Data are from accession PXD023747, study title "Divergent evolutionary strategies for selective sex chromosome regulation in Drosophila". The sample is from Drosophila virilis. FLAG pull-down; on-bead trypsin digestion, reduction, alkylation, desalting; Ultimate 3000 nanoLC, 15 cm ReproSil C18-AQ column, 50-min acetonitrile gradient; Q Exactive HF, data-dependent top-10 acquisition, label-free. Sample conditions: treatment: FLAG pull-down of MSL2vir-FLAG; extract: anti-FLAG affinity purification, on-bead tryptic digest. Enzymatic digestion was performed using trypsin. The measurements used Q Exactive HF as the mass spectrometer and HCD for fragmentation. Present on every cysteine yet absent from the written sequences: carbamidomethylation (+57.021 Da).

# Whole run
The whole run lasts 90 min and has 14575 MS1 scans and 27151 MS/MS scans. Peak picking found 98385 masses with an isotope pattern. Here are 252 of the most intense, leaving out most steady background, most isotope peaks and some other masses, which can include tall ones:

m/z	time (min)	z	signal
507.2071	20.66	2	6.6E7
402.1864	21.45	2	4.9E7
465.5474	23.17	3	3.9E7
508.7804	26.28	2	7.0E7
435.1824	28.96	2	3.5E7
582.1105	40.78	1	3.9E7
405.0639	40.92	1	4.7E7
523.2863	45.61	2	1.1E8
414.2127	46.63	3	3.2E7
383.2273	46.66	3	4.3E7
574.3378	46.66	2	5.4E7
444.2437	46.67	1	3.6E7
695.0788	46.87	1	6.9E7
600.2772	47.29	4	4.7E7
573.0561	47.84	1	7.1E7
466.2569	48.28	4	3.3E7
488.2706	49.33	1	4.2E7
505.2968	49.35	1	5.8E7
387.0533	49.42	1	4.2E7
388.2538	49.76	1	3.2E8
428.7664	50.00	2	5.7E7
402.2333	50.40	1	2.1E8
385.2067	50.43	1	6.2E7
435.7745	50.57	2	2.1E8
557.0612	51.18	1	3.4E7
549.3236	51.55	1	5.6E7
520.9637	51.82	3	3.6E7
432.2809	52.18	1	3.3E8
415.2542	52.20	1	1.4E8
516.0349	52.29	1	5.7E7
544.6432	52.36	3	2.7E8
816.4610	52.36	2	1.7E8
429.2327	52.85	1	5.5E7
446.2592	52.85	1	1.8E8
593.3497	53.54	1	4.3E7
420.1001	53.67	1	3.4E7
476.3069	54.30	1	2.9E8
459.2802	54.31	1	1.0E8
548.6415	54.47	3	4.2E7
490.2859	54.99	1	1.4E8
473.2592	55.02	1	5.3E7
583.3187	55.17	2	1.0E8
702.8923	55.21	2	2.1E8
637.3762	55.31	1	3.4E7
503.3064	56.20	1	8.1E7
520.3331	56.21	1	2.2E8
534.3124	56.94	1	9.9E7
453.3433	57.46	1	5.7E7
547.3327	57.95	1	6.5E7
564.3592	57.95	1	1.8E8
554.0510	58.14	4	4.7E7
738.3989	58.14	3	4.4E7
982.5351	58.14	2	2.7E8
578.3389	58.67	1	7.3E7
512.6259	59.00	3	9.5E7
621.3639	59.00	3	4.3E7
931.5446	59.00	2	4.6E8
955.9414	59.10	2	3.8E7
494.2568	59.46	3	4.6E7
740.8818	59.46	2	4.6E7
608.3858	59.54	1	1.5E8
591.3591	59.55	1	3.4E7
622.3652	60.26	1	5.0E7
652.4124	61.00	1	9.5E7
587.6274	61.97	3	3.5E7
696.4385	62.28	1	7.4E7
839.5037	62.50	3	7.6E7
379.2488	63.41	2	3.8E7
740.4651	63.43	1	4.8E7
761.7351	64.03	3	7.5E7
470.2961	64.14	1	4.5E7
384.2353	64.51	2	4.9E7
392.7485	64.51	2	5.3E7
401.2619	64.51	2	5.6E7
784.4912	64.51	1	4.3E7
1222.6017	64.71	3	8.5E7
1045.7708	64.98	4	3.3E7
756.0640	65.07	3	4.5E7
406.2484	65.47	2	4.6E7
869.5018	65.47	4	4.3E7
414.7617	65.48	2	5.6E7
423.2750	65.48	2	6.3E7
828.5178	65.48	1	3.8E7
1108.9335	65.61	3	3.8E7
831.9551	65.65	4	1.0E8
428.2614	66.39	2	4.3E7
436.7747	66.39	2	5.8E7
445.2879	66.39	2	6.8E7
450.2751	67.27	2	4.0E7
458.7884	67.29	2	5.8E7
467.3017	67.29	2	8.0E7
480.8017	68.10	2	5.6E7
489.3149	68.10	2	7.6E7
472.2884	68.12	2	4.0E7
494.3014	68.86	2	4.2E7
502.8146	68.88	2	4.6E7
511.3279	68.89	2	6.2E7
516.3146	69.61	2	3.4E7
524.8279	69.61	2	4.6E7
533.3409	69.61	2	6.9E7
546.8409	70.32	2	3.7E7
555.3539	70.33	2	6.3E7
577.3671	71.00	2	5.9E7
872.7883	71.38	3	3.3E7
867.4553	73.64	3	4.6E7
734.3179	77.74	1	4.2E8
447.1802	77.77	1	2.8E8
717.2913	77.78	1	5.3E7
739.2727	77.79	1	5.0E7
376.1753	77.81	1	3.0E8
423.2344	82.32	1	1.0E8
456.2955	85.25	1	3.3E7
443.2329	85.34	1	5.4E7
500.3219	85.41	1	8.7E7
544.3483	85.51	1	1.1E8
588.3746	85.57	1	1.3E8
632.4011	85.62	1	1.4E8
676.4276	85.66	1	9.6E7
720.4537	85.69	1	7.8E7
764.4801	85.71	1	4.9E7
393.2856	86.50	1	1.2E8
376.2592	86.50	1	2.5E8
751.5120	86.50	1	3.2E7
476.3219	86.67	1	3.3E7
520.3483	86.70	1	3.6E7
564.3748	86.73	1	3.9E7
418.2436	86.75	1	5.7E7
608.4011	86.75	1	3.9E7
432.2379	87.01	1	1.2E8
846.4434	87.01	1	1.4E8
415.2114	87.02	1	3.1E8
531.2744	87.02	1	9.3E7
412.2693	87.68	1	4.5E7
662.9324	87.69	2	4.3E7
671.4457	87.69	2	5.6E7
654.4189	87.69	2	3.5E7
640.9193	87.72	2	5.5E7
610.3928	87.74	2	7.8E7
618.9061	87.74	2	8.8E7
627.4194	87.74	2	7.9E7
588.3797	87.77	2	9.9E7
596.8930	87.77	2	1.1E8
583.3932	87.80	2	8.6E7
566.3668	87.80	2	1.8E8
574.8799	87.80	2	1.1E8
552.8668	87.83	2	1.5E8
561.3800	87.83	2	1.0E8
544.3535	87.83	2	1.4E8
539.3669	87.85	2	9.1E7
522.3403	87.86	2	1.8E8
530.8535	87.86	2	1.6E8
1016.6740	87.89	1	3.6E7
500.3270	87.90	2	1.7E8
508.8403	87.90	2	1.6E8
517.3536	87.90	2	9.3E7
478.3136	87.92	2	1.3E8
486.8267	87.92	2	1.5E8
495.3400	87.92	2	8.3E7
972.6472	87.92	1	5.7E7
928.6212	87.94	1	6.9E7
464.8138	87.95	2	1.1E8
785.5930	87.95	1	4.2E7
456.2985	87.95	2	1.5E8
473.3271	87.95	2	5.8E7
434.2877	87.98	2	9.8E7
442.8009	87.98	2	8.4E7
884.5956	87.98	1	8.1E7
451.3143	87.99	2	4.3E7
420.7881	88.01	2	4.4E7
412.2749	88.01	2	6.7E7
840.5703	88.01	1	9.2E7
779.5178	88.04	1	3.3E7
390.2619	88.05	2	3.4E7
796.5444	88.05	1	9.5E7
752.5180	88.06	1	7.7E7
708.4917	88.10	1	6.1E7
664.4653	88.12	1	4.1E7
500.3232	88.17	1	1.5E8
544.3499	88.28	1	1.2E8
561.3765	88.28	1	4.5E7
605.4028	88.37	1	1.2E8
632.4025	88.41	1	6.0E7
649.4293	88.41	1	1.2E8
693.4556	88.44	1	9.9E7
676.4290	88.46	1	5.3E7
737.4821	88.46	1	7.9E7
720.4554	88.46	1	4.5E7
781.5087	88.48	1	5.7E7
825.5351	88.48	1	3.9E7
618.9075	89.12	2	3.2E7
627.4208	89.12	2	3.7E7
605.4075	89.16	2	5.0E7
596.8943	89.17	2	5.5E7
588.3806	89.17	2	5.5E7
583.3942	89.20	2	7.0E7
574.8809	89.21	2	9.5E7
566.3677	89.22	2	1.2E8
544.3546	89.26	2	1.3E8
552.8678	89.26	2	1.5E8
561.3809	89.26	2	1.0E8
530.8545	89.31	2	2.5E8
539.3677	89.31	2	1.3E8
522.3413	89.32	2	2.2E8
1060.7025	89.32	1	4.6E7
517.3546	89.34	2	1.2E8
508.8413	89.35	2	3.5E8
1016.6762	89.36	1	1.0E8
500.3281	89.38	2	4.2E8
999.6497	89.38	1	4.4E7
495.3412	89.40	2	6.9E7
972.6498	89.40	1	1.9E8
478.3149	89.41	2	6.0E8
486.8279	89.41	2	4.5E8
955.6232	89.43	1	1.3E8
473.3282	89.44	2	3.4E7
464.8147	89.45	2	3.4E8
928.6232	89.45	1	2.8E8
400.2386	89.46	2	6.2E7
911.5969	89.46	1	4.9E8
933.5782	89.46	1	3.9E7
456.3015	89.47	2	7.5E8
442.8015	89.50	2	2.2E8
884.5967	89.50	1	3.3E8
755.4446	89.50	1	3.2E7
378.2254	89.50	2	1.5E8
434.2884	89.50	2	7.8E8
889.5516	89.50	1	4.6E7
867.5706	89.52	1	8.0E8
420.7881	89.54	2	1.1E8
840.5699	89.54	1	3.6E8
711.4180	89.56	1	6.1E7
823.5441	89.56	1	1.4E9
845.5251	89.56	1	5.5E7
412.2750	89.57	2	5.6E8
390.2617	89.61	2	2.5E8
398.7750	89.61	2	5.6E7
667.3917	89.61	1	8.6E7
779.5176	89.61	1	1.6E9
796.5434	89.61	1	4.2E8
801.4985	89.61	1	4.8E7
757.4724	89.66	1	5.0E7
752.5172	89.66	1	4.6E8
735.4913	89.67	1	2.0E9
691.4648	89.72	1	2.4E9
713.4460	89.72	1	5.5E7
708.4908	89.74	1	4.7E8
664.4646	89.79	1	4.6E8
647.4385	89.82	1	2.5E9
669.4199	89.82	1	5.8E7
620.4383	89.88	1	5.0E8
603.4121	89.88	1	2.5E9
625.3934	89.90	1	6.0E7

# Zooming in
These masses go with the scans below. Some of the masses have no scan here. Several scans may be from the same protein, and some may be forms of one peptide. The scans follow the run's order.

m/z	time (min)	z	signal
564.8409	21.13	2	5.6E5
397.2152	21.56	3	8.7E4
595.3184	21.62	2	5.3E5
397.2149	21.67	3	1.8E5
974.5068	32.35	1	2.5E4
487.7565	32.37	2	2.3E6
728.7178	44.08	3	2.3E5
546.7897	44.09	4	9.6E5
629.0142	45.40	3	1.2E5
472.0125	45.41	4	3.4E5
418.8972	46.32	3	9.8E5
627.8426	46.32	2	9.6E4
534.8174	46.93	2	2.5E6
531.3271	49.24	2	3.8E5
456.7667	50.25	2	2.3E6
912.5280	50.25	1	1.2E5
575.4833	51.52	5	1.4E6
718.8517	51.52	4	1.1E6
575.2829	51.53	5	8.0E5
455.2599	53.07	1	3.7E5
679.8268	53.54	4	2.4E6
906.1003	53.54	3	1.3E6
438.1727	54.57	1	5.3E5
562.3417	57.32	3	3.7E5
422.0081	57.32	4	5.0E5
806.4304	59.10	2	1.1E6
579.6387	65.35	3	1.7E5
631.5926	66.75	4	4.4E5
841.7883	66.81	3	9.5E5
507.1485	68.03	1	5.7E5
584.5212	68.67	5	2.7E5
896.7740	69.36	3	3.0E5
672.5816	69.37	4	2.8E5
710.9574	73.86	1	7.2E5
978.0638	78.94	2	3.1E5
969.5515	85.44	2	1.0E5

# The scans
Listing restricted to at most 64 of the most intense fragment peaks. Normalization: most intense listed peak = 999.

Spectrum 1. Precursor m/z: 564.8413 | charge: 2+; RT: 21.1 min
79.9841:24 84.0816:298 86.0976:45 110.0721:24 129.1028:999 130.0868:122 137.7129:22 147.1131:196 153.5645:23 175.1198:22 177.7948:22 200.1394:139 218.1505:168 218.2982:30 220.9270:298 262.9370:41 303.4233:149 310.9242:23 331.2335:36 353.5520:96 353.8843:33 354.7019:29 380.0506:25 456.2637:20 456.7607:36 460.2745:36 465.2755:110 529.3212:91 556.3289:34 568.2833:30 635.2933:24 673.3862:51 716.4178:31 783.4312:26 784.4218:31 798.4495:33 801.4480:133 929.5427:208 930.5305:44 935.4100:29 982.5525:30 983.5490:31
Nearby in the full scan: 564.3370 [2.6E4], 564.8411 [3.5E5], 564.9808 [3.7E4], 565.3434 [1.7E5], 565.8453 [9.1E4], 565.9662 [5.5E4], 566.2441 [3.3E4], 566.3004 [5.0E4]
Explained peaks:
- 84.0816: immonium K-NH3
- 86.0976: immonium L/I
- 129.1028: y_1-H2O
- 130.0868: y_1-NH3
- 147.1131: y_1
- 200.1394: b_2
- 218.1505: y_2
- 331.2335: y_3
- 456.2637: b_8^2+
- 456.7607: y_8-NH3^2+
- 460.2745: y_4
- 465.2755: y_8^2+
- 529.3212: y_9^2+
- 556.3289: precursor-NH3^2+
- 673.3862: y_6
- 783.4312: y_7-H2O
- 784.4218: y_7-NH3
- 798.4495: b_7
- 801.4480: y_7
- 929.5427: y_8
Proposed peptides:
1) AKKQNVELAK [confident, 99%]

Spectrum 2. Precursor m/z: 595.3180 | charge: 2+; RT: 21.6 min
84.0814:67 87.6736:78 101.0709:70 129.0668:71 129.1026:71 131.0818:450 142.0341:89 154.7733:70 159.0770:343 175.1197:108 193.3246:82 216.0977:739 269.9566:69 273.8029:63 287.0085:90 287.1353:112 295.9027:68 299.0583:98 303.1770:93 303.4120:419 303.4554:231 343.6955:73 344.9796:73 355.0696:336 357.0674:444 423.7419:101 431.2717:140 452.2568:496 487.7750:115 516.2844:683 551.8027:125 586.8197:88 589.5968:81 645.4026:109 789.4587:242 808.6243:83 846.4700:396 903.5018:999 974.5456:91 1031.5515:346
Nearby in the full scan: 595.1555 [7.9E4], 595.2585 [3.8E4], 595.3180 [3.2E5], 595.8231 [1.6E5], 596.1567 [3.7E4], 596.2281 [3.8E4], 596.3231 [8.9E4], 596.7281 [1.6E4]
Explained peaks:
- 84.0814: immonium K-NH3
- 101.0709: immonium Q
- 129.0668: internal AG
- 131.0818: a_2
- 159.0770: b_2
- 175.1197: y_1
- 216.0977: b_3
- 287.1353: b_4
- 303.1770: y_2
- 423.7419: y_8^2+
- 431.2717: y_3
- 452.2568: y_9^2+
- 487.7750: y_10^2+
- 516.2844: y_11^2+
- 551.8027: y_12^2+
- 645.4026: y_5
- 789.4587: y_7
- 846.4700: y_8
- 903.5018: y_9
- 974.5456: y_10
- 1031.5515: y_11
Proposed peptides:
1) SAGAGGGSTLKQR [confident, 99%]

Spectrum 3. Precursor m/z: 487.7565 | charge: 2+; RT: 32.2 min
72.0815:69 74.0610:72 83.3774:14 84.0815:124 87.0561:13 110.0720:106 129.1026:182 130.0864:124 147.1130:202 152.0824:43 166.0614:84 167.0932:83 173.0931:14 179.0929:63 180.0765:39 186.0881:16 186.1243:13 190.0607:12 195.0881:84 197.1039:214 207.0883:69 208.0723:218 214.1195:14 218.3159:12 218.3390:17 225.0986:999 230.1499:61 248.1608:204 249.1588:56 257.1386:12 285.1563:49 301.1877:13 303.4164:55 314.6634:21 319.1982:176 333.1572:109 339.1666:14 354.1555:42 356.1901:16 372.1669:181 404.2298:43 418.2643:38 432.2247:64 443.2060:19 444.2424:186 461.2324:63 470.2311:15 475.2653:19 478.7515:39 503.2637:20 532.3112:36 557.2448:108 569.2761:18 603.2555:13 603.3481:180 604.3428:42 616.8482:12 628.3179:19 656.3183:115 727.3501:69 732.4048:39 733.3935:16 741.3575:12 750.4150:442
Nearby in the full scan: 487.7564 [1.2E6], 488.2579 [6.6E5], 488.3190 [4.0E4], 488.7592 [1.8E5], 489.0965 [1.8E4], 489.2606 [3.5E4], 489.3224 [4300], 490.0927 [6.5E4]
Explained peaks:
- 72.0815: immonium V
- 74.0610: immonium T
- 84.0815: immonium K-NH3
- 87.0561: immonium N
- 110.0720: immonium H
- 129.1026: y_1-H2O
- 130.0864: y_1-NH3
- 147.1130: y_1
- 173.0931: internal AT
- 186.0881: internal AN
- 186.1243: internal NV-CO
- 197.1039: a_2
- 207.0883: b_2-H2O
- 214.1195: internal NV
- 225.0986: b_2
- 230.1499: y_2-H2O
- 248.1608: y_2
- 285.1563: internal ANV
- 301.1877: y_3-H2O
- 319.1982: y_3
- 333.1572: internal FAN
- 354.1555: b_3-H2O
- 372.1669: b_3
- 418.2643: y_4
- 432.2247: internal FANV
- 443.2060: b_4
- 444.2424: y_8^2+
- 478.7515: precursor-H2O^2+
- 532.3112: y_5
- 557.2448: b_5
- 603.3481: y_6
- 628.3179: a_6
- 656.3183: b_6
- 727.3501: b_7
- 732.4048: y_7-H2O
- 733.3935: y_7-NH3
- 750.4150: y_7
Proposed peptides:
1) SHFANVATK [confident, 99%]

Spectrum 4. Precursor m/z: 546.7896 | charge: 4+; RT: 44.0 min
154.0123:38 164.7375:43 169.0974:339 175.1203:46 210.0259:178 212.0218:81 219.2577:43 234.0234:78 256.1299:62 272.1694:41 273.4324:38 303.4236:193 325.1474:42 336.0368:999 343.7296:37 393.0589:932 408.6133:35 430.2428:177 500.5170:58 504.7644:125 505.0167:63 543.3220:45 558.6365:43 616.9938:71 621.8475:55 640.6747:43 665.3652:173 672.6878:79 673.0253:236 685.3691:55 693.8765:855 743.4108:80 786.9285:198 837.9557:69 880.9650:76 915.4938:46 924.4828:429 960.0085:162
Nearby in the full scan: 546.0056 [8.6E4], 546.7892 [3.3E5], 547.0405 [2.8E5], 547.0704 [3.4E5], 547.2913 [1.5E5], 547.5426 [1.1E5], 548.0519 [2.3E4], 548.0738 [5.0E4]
Explained peaks:
- 169.0974: b_2
- 175.1203: y_1
- 256.1299: internal PAS
- 272.1694: y_2
- 430.2428: y_4
- 504.7644: y_21^4+
- 505.0167: y_21^4+ 13C
- 543.3220: y_5
- 558.6365: y_17^3+
- 621.8475: y_12^2+
- 665.3652: y_13^2+
- 672.6878: y_21^3+
- 685.3691: y_14-NH3^2+
- 693.8765: y_14^2+
- 743.4108: y_15^2+
- 786.9285: y_16^2+
- 880.9650: y_18^2+
- 924.4828: y_19^2+
- 960.0085: y_20^2+
Proposed peptides:
1) PAPASSTSVGSGSRSPSKLSAPR [confident, 99%]

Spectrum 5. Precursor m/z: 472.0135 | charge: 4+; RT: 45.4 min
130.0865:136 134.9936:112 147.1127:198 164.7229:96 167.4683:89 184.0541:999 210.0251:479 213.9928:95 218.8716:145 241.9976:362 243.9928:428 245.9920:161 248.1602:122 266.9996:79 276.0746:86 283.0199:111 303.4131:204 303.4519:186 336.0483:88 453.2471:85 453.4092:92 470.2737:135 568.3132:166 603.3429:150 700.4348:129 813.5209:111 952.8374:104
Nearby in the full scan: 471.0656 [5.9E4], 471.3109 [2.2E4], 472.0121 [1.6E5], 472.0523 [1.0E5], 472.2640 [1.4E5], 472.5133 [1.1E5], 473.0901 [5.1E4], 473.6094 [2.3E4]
Relative to scan 3, this peptide measures about 910.53 Da heavier. The peaks in common include scan 3's y_1, y_2 and y_6.
Explained peaks:
- 130.0865: y_1-NH3
- 147.1127: y_1
- 248.1602: y_2
- 453.2471: b_4-NH3
- 470.2737: b_4
- 568.3132: b_10^2+
- 603.3429: y_6
Proposed peptides:
1) KQNVELAKSHFANVATK [fairly confident, 90%]

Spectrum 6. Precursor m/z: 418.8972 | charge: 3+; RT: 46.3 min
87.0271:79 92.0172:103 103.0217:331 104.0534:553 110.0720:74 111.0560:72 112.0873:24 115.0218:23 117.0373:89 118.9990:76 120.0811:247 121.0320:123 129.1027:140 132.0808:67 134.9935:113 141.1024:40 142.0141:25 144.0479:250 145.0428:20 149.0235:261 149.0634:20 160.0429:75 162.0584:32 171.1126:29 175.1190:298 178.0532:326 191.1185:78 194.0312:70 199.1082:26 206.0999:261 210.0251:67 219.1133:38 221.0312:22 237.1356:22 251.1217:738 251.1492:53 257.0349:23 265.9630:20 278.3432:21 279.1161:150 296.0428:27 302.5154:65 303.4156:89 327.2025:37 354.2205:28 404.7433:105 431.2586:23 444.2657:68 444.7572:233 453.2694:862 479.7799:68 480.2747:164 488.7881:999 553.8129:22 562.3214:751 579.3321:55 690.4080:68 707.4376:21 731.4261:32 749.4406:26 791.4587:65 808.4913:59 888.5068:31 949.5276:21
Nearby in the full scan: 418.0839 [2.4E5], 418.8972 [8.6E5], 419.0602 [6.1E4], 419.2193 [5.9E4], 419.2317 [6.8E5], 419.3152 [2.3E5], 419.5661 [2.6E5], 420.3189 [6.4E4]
Explained peaks:
- 104.0534: immonium M
- 112.0873: immonium R-NH3
- 120.0811: immonium F
- 171.1126: internal PT-CO
- 175.1190: y_1
- 191.1185: internal FA-CO
- 199.1082: internal PT
- 219.1133: internal FA
- 251.1217: a_2
- 279.1161: b_2
- 302.5154: y_7^3+
- 327.2025: internal PTK
- 354.2205: y_5^2+
- 404.7433: y_6^2+
- 444.2657: y_7-H2O^2+
- 444.7572: y_7-NH3^2+
- 453.2694: y_7^2+
- 479.7799: y_8-H2O^2+
- 480.2747: y_8-NH3^2+
- 488.7881: y_8^2+
- 553.8129: y_9-NH3^2+
- 562.3214: y_9^2+
- 579.3321: y_4
- 690.4080: y_5-NH3
- 707.4376: y_5
- 791.4587: y_6-NH3
- 888.5068: y_7-NH3
Proposed peptides:
1) MFAPTKTFRR [confident, 99%]

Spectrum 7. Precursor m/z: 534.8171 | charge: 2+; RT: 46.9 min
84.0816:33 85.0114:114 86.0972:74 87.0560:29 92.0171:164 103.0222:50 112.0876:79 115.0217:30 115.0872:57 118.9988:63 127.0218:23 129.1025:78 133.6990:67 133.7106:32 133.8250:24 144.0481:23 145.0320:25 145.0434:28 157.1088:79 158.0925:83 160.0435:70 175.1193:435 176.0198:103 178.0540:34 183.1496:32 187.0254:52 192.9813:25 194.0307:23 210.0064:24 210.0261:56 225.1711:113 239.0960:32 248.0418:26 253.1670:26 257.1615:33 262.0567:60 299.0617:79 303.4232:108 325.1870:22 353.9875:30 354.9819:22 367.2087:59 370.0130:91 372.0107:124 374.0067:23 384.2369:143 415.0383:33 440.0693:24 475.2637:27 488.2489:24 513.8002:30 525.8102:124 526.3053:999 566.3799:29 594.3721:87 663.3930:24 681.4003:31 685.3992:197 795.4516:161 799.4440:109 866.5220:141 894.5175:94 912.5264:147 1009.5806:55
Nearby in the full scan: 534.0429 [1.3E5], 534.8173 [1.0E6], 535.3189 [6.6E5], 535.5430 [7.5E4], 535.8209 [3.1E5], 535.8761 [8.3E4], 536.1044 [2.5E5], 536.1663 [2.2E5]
Explained peaks:
- 86.0972: immonium L/I
- 87.0560: immonium N
- 112.0876: immonium R-NH3
- 157.1088: y_1-H2O
- 158.0925: y_1-NH3
- 175.1193: y_1
- 253.1670: b_2-NH3
- 257.1615: y_2-NH3
- 325.1870: internal LNP
- 367.2087: b_3-NH3
- 384.2369: b_3
- 475.2637: y_4
- 525.8102: precursor-H2O^2+
- 526.3053: precursor-NH3^2+
- 566.3799: a_5
- 594.3721: b_5
- 663.3930: b_6-H2O
- 681.4003: b_6
- 685.3992: y_6
- 795.4516: b_7
- 799.4440: y_7
- 866.5220: a_8
- 894.5175: b_8
- 912.5264: y_8
Proposed peptides:
1) RLNPLSNVR [confident, 99%]

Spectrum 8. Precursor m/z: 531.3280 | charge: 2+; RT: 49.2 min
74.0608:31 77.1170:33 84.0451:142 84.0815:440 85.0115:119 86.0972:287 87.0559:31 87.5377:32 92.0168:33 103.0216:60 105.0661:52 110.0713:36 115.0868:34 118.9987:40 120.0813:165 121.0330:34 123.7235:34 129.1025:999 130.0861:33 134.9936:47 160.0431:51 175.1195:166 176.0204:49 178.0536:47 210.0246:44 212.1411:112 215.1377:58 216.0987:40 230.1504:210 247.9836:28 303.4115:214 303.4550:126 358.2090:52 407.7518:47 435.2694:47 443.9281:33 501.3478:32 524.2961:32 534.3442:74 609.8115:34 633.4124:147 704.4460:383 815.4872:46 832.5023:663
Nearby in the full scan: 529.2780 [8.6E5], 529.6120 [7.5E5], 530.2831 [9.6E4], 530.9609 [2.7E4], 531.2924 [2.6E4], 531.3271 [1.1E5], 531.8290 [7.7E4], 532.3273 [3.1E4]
Explained peaks:
- 74.0608: a_1
- 84.0451: immonium Q-NH3
- 84.0815: immonium K-NH3
- 86.0972: immonium L/I
- 120.0813: immonium F
- 175.1195: y_1
- 212.1411: b_2-H2O
- 230.1504: b_2
- 358.2090: b_3
- 435.2694: y_3
- 534.3442: y_4
- 633.4124: y_5
- 704.4460: y_6
- 815.4872: y_7-NH3
- 832.5023: y_7
Proposed peptides:
1) TKQAVVFLR [confident, 99%]

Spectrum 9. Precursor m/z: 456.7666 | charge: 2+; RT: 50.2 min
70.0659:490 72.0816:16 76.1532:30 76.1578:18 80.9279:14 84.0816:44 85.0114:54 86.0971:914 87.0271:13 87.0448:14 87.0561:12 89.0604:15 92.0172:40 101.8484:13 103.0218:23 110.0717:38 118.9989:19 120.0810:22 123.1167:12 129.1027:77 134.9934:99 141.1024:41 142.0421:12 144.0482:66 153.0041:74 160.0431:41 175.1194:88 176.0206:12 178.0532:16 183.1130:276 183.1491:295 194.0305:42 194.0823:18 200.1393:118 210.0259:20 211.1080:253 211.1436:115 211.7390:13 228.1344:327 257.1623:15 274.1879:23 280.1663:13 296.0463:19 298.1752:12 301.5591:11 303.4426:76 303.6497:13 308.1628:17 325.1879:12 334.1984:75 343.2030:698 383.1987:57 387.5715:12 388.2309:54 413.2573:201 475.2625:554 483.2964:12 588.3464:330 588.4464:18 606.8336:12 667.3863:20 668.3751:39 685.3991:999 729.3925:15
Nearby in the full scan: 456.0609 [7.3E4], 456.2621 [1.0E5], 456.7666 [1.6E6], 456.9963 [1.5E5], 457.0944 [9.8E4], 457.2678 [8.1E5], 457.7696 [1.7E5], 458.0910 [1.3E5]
Relative to scan 7, the neutral mass is about 156.10 Da lighter. Shared peaks include scan 7's y_1, y_4 and y_6. Moved by the same mass: that scan's b_3 to 228.1344 (b_2 here).
Explained peaks:
- 70.0659: immonium P
- 72.0816: immonium V
- 86.0971: immonium L/I
- 87.0561: immonium N
- 175.1194: y_1
- 183.1491: internal PL-CO
- 200.1393: a_2
- 211.1080: b_2-NH3
- 211.1436: internal PL
- 228.1344: b_2
- 257.1623: y_2-NH3
- 274.1879: y_2
- 280.1663: internal PLS-H2O
- 298.1752: internal PLS
- 308.1628: b_3-NH3
- 325.1879: b_3
- 334.1984: y_6-H2O^2+
- 343.2030: y_6^2+
- 388.2309: y_3
- 475.2625: y_4
- 588.3464: y_5
- 667.3863: y_6-H2O
- 668.3751: y_6-NH3
- 685.3991: y_6
Proposed peptides:
1) LNPLSNVR [confident, 99%]

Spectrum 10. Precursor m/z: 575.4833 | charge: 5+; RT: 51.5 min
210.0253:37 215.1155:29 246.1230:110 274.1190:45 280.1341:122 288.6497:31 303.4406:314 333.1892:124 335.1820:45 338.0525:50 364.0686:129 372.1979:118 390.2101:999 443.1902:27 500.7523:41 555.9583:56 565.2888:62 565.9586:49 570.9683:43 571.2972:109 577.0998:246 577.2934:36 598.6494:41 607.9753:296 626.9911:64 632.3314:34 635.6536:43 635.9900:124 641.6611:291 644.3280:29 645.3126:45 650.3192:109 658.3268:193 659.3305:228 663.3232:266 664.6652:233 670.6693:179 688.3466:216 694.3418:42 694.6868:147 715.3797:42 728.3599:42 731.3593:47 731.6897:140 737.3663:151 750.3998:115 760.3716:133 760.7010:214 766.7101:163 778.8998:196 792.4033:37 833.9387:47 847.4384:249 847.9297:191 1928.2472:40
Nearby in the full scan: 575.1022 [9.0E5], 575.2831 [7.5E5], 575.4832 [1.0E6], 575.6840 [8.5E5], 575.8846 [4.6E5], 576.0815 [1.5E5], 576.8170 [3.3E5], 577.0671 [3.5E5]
Explained peaks:
- 215.1155: y_2-NH3
- 246.1230: internal SW-CO
- 274.1190: internal SW
- 280.1341: y_5-NH3^2+
- 288.6497: y_5^2+
- 333.1892: y_3
- 335.1820: b_5^2+
- 372.1979: y_4-H2O
- 390.2101: y_4
- 500.7523: b_8^2+
- 565.2888: b_15^3+
- 607.9753: b_16^3+
- 641.6611: b_17^3+
- 645.3126: y_6-H2O
- 658.3268: b_11^2+
- 663.3232: y_6
- 670.6693: b_18^3+
- 694.3418: b_19^3+
- 737.3663: b_20^3+
- 750.3998: b_13^2+
- 778.8998: b_14^2+
- 847.4384: b_15^2+
Proposed peptides:
1) RNNRQPYAVSELAGHQTSAESWGTGR as its M+1 isotope [confident, 98%]

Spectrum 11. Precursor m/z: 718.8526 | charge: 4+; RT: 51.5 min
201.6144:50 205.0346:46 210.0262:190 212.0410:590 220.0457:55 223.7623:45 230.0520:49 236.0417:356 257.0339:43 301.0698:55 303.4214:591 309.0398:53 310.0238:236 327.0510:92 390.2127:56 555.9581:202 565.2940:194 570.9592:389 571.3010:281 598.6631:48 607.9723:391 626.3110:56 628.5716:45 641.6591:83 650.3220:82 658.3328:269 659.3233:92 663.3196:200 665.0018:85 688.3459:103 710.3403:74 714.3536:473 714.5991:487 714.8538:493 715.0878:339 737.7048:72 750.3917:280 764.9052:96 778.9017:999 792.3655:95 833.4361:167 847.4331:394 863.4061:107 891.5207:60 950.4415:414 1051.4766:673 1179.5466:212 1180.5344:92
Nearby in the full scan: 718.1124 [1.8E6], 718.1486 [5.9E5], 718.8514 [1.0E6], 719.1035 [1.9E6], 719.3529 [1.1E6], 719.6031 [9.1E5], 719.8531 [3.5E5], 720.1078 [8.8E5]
Explained peaks:
- 390.2127: y_4
- 565.2940: b_15^3+
- 607.9723: b_16^3+
- 641.6591: b_17^3+
- 658.3328: b_11^2+
- 663.3196: y_6
- 714.3536: precursor-H2O^4+
- 714.5991: precursor-NH3^4+
- 714.8538: precursor-NH3^4+ 13C
- 750.3917: b_13^2+
- 778.9017: b_14^2+
- 792.3655: y_7
- 847.4331: b_15^2+
- 863.4061: y_8
- 950.4415: y_9
- 1051.4766: y_10
- 1179.5466: y_11
Proposed peptides:
1) RNNRQPYAVSELAGHQTSAESWGTGR [fairly confident, 90%]

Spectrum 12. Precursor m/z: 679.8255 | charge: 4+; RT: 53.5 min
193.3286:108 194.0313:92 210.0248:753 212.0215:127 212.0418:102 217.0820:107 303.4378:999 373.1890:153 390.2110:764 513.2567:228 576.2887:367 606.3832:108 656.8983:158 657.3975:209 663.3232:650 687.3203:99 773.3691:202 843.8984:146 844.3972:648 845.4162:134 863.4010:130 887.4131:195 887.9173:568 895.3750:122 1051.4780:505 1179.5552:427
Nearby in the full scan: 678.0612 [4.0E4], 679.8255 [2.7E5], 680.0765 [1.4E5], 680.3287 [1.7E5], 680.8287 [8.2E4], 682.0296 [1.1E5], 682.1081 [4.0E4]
Against scan 11, this peptide measures about 156.11 Da lighter. Shared peaks include scan 11's y_4, y_6, y_8, y_10 and y_11.
Explained peaks:
- 217.0820: internal SE
- 373.1890: y_4-NH3
- 390.2110: y_4
- 513.2567: b_4
- 576.2887: y_5
- 663.3232: y_6
- 687.3203: y_13^2+
- 773.3691: b_6
- 843.8984: y_16^2+
- 844.3972: b_7
- 863.4010: y_8
- 887.4131: y_17^2+
- 1051.4780: y_10
- 1179.5552: y_11
Proposed peptides:
1) NNRQPYAVSELAGHQTSAESWGTGR [confident, 99%]

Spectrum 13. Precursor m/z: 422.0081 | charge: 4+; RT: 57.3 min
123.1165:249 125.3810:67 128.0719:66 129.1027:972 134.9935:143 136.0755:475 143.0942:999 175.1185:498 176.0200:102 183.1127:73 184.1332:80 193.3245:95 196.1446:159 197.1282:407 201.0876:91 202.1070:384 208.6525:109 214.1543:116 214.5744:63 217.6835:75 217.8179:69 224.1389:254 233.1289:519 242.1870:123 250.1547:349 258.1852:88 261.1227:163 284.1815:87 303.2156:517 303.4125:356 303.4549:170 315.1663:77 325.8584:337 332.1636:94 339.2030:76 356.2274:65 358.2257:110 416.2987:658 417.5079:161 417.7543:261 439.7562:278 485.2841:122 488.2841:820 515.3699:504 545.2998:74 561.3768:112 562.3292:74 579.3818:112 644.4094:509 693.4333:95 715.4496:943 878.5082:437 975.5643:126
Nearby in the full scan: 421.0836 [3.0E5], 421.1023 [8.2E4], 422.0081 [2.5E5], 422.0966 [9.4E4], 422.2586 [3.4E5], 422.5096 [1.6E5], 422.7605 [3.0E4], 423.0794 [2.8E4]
Explained peaks:
- 136.0755: immonium Y
- 175.1185: y_1
- 201.0876: internal AE
- 208.6525: y_3^2+
- 214.1543: a_2
- 224.1389: b_2-H2O
- 233.1289: internal PY-CO
- 242.1870: internal IK
- 258.1852: y_4^2+
- 261.1227: internal PY
- 303.2156: y_2
- 325.8584: y_8^3+
- 356.2274: internal KLN
- 358.2257: y_6^2+
- 416.2987: y_3
- 417.5079: precursor-H2O^4+
- 417.7543: precursor-NH3^4+
- 439.7562: y_7^2+
- 488.2841: y_8^2+
- 515.3699: y_4
- 545.2998: y_9^2+
- 579.3818: b_5-NH3
- 644.4094: y_5
- 693.4333: b_6-NH3
- 715.4496: y_6
- 878.5082: y_7
- 975.5643: y_8
Proposed peptides:
1) QLIKLNPYAEVLKR [confident, 99%]

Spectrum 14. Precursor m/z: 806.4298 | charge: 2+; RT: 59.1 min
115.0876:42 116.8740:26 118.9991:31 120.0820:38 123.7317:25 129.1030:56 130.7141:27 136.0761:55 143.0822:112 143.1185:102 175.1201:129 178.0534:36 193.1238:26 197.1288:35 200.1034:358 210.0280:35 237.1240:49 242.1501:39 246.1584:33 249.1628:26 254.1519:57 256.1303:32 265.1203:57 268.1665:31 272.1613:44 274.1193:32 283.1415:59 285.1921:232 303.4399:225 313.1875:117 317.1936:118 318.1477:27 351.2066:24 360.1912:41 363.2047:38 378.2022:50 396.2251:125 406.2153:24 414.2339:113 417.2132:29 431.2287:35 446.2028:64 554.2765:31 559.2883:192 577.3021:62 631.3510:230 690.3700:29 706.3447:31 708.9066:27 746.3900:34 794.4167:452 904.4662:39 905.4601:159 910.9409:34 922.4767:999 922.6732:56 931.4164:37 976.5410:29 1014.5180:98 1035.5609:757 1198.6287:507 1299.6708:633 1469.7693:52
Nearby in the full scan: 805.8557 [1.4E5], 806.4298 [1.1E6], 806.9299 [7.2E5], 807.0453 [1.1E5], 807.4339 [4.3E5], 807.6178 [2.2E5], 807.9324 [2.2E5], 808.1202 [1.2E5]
Explained peaks:
- 115.0876: a_2
- 136.0761: immonium Y
- 143.0822: b_2
- 175.1201: y_1
- 200.1034: b_3
- 237.1240: internal TY-CO
- 242.1501: internal IQ
- 246.1584: y_2
- 254.1519: internal GLT-H2O
- 265.1203: internal TY
- 272.1613: internal GLT
- 285.1921: a_4
- 313.1875: b_4
- 317.1936: y_3
- 360.1912: internal LTY-H2O
- 378.2022: internal LTY
- 396.2251: b_5-H2O
- 414.2339: b_5
- 559.2883: b_6-H2O
- 577.3021: b_6
- 631.3510: y_6
- 690.3700: b_7
- 794.4167: y_7
- 904.4662: y_8-H2O
- 905.4601: y_8-NH3
- 922.4767: y_8
- 1035.5609: y_9
- 1198.6287: y_10
- 1299.6708: y_11
- 1469.7693: y_13
Proposed peptides:
1) AAGLTYIQYSNIAAR [confident, 99%]

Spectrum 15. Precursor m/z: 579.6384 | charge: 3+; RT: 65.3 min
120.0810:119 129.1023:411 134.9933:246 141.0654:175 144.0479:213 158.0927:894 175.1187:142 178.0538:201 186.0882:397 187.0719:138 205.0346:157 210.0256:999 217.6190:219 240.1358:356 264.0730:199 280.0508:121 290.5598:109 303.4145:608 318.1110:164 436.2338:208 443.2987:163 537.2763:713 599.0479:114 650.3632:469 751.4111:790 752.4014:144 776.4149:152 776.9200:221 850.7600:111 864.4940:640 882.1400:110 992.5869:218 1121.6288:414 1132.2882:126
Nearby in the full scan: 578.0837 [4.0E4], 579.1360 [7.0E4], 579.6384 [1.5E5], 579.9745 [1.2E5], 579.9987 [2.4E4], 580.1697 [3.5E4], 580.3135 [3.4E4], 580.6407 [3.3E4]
Explained peaks:
- 120.0810: immonium F
- 158.0927: a_2
- 175.1187: y_1
- 186.0882: b_2
- 187.0719: internal GE
- 318.1110: internal GEM
- 436.2338: y_3
- 537.2763: y_4
- 650.3632: y_5
- 751.4111: y_6
- 776.4149: y_13^2+
- 776.9200: y_13^2+ 13C
- 864.4940: y_7
- 992.5869: y_8
- 1121.6288: y_9
Proposed peptides:
1) NAGEMIEKLTLTFNR [confident, 99%]

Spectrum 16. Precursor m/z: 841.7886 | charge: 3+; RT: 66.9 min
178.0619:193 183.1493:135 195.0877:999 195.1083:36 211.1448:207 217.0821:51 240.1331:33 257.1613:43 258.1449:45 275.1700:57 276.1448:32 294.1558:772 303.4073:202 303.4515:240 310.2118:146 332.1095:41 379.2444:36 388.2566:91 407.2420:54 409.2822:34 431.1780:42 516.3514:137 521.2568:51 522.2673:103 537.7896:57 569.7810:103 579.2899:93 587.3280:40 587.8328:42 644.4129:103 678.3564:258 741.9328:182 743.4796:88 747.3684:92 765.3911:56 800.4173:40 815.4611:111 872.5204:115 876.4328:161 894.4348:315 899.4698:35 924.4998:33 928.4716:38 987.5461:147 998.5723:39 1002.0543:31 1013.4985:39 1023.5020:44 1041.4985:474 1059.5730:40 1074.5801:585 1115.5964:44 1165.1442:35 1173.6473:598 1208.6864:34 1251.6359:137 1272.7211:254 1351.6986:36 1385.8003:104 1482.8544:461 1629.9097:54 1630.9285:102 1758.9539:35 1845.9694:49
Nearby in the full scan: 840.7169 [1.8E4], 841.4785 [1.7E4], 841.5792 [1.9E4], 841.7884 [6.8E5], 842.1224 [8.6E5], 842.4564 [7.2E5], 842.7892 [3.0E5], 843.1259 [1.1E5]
Explained peaks:
- 183.1493: internal PL-CO
- 195.0877: b_2
- 211.1448: internal PL
- 217.0821: internal SE
- 257.1613: y_2-H2O
- 258.1449: y_2-NH3
- 275.1700: y_2
- 276.1448: b_3-H2O
- 294.1558: b_3
- 310.2118: internal PLV
- 332.1095: internal SDE
- 379.2444: a_4
- 388.2566: y_3
- 407.2420: b_4
- 409.2822: internal PLVV
- 431.1780: internal VSDE
- 516.3514: y_4
- 521.2568: b_10^2+
- 522.2673: b_5
- 537.7896: y_9^2+
- 569.7810: b_11^2+
- 579.2899: b_6
- 587.3280: y_10^2+
- 587.8328: y_10^2+ 13C
- 644.4129: y_5
- 678.3564: b_7
- 741.9328: y_13^2+
- 743.4796: y_6
- 747.3684: b_8-H2O
- 765.3911: b_8
- 815.4611: y_14^2+
- 872.5204: y_7
- 876.4328: b_9-H2O
- 894.4348: b_9
- 987.5461: y_8
- 1013.4985: a_10
- 1023.5020: b_10-H2O
- 1041.4985: b_10
- 1074.5801: y_9
- 1115.5964: y_20^2+
- 1165.1442: y_21^2+
- 1173.6473: y_10
- 1251.6359: b_12
- 1272.7211: y_11
- 1385.8003: y_12
- 1482.8544: y_13
- 1629.9097: y_14
- 1758.9539: y_15
- 1845.9694: y_16
Proposed peptides:
1) GHVIDGVSEFPLVVSDEVQKLQK [confident, 99%]

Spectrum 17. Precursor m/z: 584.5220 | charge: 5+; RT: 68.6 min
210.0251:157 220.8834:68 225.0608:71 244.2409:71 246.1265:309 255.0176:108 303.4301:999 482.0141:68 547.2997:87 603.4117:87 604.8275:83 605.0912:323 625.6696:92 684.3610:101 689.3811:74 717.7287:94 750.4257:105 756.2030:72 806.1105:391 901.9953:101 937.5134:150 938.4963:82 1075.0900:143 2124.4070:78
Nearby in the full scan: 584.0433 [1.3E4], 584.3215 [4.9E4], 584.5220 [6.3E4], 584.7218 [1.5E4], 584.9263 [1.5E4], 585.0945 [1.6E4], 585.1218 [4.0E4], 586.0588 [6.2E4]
Explained peaks:
- 547.2997: y_4
- 684.3610: y_5
- 806.1105: y_21^3+
- 901.9953: y_15^2+
- 937.5134: y_16^2+
- 1075.0900: y_18^2+
Proposed peptides:
1) NICLPAVFKAPIRPDVVNEVHQLMR as its M+2 isotope [fairly confident, 90%]

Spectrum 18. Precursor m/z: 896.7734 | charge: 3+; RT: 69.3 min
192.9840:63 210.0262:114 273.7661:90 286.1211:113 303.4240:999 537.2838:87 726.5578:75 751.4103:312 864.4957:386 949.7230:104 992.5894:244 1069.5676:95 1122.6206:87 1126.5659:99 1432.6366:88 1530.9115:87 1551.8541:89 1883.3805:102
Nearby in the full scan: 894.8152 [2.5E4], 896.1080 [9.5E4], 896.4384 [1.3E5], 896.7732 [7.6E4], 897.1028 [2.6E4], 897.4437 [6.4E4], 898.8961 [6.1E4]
Explained peaks:
- 286.1211: b_3-H2O
- 537.2838: y_4
- 751.4103: y_6
- 864.4957: y_7
- 992.5894: y_8
- 1126.5659: y_20^2+
Proposed peptides:
1) MTAMDNASKNAGEMIEKLTLTFNR as its M+2 isotope [tentative, 55%]
2) something else [tentative, 45%]

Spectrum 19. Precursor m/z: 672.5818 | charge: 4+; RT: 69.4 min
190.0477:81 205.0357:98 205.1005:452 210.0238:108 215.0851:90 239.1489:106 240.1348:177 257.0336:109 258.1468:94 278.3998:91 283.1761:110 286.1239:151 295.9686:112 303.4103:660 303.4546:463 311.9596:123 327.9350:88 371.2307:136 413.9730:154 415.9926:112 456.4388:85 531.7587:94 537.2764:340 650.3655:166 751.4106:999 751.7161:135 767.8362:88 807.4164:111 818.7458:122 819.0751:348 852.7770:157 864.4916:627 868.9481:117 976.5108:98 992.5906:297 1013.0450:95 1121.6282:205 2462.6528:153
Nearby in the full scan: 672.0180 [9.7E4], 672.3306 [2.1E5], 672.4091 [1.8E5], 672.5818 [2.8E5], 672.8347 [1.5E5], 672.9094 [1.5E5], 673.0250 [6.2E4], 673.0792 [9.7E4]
Explained peaks:
- 205.1005: a_2
- 215.0851: b_2-H2O
- 286.1239: b_3-H2O
- 371.2307: internal IEK
- 537.2764: y_4
- 650.3655: y_5
- 751.4106: y_6
- 818.7458: y_22^3+
- 819.0751: y_22^3+ 13C
- 864.4916: y_7
- 868.9481: y_15^2+
- 976.5108: y_17^2+
- 992.5906: y_8
- 1121.6282: y_9
Proposed peptides:
1) MTAMDNASKNAGEMIEKLTLTFNR as its M+1 isotope [fairly confident, 90%]

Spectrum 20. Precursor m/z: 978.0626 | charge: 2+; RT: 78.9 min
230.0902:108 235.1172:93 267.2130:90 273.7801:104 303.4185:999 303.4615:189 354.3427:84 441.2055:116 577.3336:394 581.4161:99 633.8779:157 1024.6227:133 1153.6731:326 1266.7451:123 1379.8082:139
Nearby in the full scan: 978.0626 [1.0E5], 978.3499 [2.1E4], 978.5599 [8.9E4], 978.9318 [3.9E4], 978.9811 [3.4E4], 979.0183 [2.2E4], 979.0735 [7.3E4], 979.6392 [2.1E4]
Explained peaks:
- 577.3336: b_10^2+
- 633.8779: b_11^2+
- 1024.6227: b_9
- 1153.6731: b_10
- 1266.7451: b_11
- 1379.8082: b_12
Proposed peptides:
1) QAVITRELIEIISGAAALS [tentative, 60%]
2) something else [tentative, 40%]

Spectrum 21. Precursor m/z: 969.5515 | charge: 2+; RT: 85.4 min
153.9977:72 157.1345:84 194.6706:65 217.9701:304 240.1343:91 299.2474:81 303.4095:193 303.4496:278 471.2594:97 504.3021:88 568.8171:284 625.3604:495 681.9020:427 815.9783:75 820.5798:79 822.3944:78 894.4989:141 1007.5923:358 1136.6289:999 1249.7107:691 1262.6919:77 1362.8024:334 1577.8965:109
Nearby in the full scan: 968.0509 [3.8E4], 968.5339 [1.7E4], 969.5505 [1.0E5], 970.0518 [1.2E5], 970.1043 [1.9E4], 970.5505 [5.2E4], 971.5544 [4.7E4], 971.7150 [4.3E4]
Explained peaks:
- 471.2594: y_6-H2O
- 504.3021: b_9^2+
- 568.8171: b_10^2+
- 625.3604: b_11^2+
- 681.9020: b_12^2+
- 894.4989: b_8
- 1007.5923: b_9
- 1136.6289: b_10
- 1249.7107: b_11
- 1362.8024: b_12
- 1577.8965: b_15
Proposed peptides:
1) [Gln->pyro-Glu]-QAVITRELIEIISGAAALS [fairly confident, 90%]

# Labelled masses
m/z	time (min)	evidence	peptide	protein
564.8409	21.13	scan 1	AKKQNVELAK	Large ribosomal subunit protein uL4 C-terminal domain-containing protein (B4M6G6)
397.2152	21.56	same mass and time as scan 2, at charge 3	SAGAGGGSTLKQR	Protein transport protein Sec61 subunit beta (B4LNA4)
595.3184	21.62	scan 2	SAGAGGGSTLKQR	Protein transport protein Sec61 subunit beta (B4LNA4)
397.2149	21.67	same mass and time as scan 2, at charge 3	SAGAGGGSTLKQR	Protein transport protein Sec61 subunit beta (B4LNA4)
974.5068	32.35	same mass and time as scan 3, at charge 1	SHFANVATK	Large ribosomal subunit protein uL4 C-terminal domain-containing protein (B4M6G6)
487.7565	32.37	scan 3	SHFANVATK	Large ribosomal subunit protein uL4 C-terminal domain-containing protein (B4M6G6)
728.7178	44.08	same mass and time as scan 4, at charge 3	PAPASSTSVGSGSRSPSKLSAPR	Protein transport protein Sec61 subunit beta (B4LNA4)
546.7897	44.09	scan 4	PAPASSTSVGSGSRSPSKLSAPR	Protein transport protein Sec61 subunit beta (B4LNA4)
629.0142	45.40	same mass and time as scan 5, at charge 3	KQNVELAKSHFANVATK	Large ribosomal subunit protein uL4 C-terminal domain-containing protein (B4M6G6)
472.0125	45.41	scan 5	KQNVELAKSHFANVATK	Large ribosomal subunit protein uL4 C-terminal domain-containing protein (B4M6G6)
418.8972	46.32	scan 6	MFAPTKTFRR	Large ribosomal subunit protein uL4 C-terminal domain-containing protein (B4M6G6)
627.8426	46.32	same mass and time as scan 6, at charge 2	MFAPTKTFRR	Large ribosomal subunit protein uL4 C-terminal domain-containing protein (B4M6G6)
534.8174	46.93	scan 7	RLNPLSNVR	Large ribosomal subunit protein uL4 C-terminal domain-containing protein (B4M6G6)
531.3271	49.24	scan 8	TKQAVVFLR	Large ribosomal subunit protein uL4 C-terminal domain-containing protein (B4M6G6)
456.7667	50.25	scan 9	LNPLSNVR	Large ribosomal subunit protein uL4 C-terminal domain-containing protein (B4M6G6)
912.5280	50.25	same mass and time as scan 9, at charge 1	LNPLSNVR	Large ribosomal subunit protein uL4 C-terminal domain-containing protein (B4M6G6)
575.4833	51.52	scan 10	RNNRQPYAVSELAGHQTSAESWGTGR as its M+1 isotope	Large ribosomal subunit protein uL4 C-terminal domain-containing protein (B4M6G6)
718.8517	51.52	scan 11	RNNRQPYAVSELAGHQTSAESWGTGR	Large ribosomal subunit protein uL4 C-terminal domain-containing protein (B4M6G6)
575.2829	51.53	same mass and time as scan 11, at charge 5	RNNRQPYAVSELAGHQTSAESWGTGR	Large ribosomal subunit protein uL4 C-terminal domain-containing protein (B4M6G6)
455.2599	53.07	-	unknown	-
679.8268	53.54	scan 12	NNRQPYAVSELAGHQTSAESWGTGR	Large ribosomal subunit protein uL4 C-terminal domain-containing protein (B4M6G6)
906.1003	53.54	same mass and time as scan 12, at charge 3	NNRQPYAVSELAGHQTSAESWGTGR	Large ribosomal subunit protein uL4 C-terminal domain-containing protein (B4M6G6)
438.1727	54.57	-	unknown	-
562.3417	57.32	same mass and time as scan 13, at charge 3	QLIKLNPYAEVLKR	Large ribosomal subunit protein uL4 C-terminal domain-containing protein (B4M6G6)
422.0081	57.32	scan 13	QLIKLNPYAEVLKR	Large ribosomal subunit protein uL4 C-terminal domain-containing protein (B4M6G6)
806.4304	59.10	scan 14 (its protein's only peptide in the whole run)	AAGLTYIQYSNIAAR	Uncharacterized protein, isoform A (B4MGD5) (rests on one peptide)
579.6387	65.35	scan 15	NAGEMIEKLTLTFNR	ATP synthase subunit gamma (B4M5T2)
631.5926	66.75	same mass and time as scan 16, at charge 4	GHVIDGVSEFPLVVSDEVQKLQK	Large ribosomal subunit protein uL4 C-terminal domain-containing protein (B4M6G6)
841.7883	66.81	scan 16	GHVIDGVSEFPLVVSDEVQKLQK	Large ribosomal subunit protein uL4 C-terminal domain-containing protein (B4M6G6)
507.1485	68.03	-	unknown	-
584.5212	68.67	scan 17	NICLPAVFKAPIRPDVVNEVHQLMR as its M+2 isotope	Large ribosomal subunit protein uL4 C-terminal domain-containing protein (B4M6G6)
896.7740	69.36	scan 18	MTAMDNASKNAGEMIEKLTLTFNR as its M+2 isotope (uncertain)	ATP synthase subunit gamma (B4M5T2), if the peptide is right
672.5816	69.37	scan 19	MTAMDNASKNAGEMIEKLTLTFNR as its M+1 isotope	ATP synthase subunit gamma (B4M5T2)
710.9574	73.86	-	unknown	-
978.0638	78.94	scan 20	QAVITRELIEIISGAAALS (uncertain)	ATP synthase subunit gamma (B4M5T2), if the peptide is right
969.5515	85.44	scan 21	[Gln->pyro-Glu]-QAVITRELIEIISGAAALS	ATP synthase subunit gamma (B4M5T2)

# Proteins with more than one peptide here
- Scans 1, 3, 5, 6, 7, 8, 9, 10, 11, 12, 13, 16 and 17: 12 peptides of Large ribosomal subunit protein uL4 C-terminal domain-containing protein (Dvir\GJ10395, B4M6G6). These scans cover residues 24-74, 104-113, 144-175, 318-340 and 358-376 of its 401 residues.
- Scans 2 and 4: 2 peptides of Protein transport protein Sec61 subunit beta (Dvir\GJ20512, B4LNA4). These scans cover residues 2-37 of its 99 residues.
- Scans 15, 19 and 21: 3 peptides of ATP synthase subunit gamma (Dvir\GJ10518, B4M5T2). These scans cover residues 253-276 and 279-297 of its 297 residues. Scans 18 and 20 may belong here too.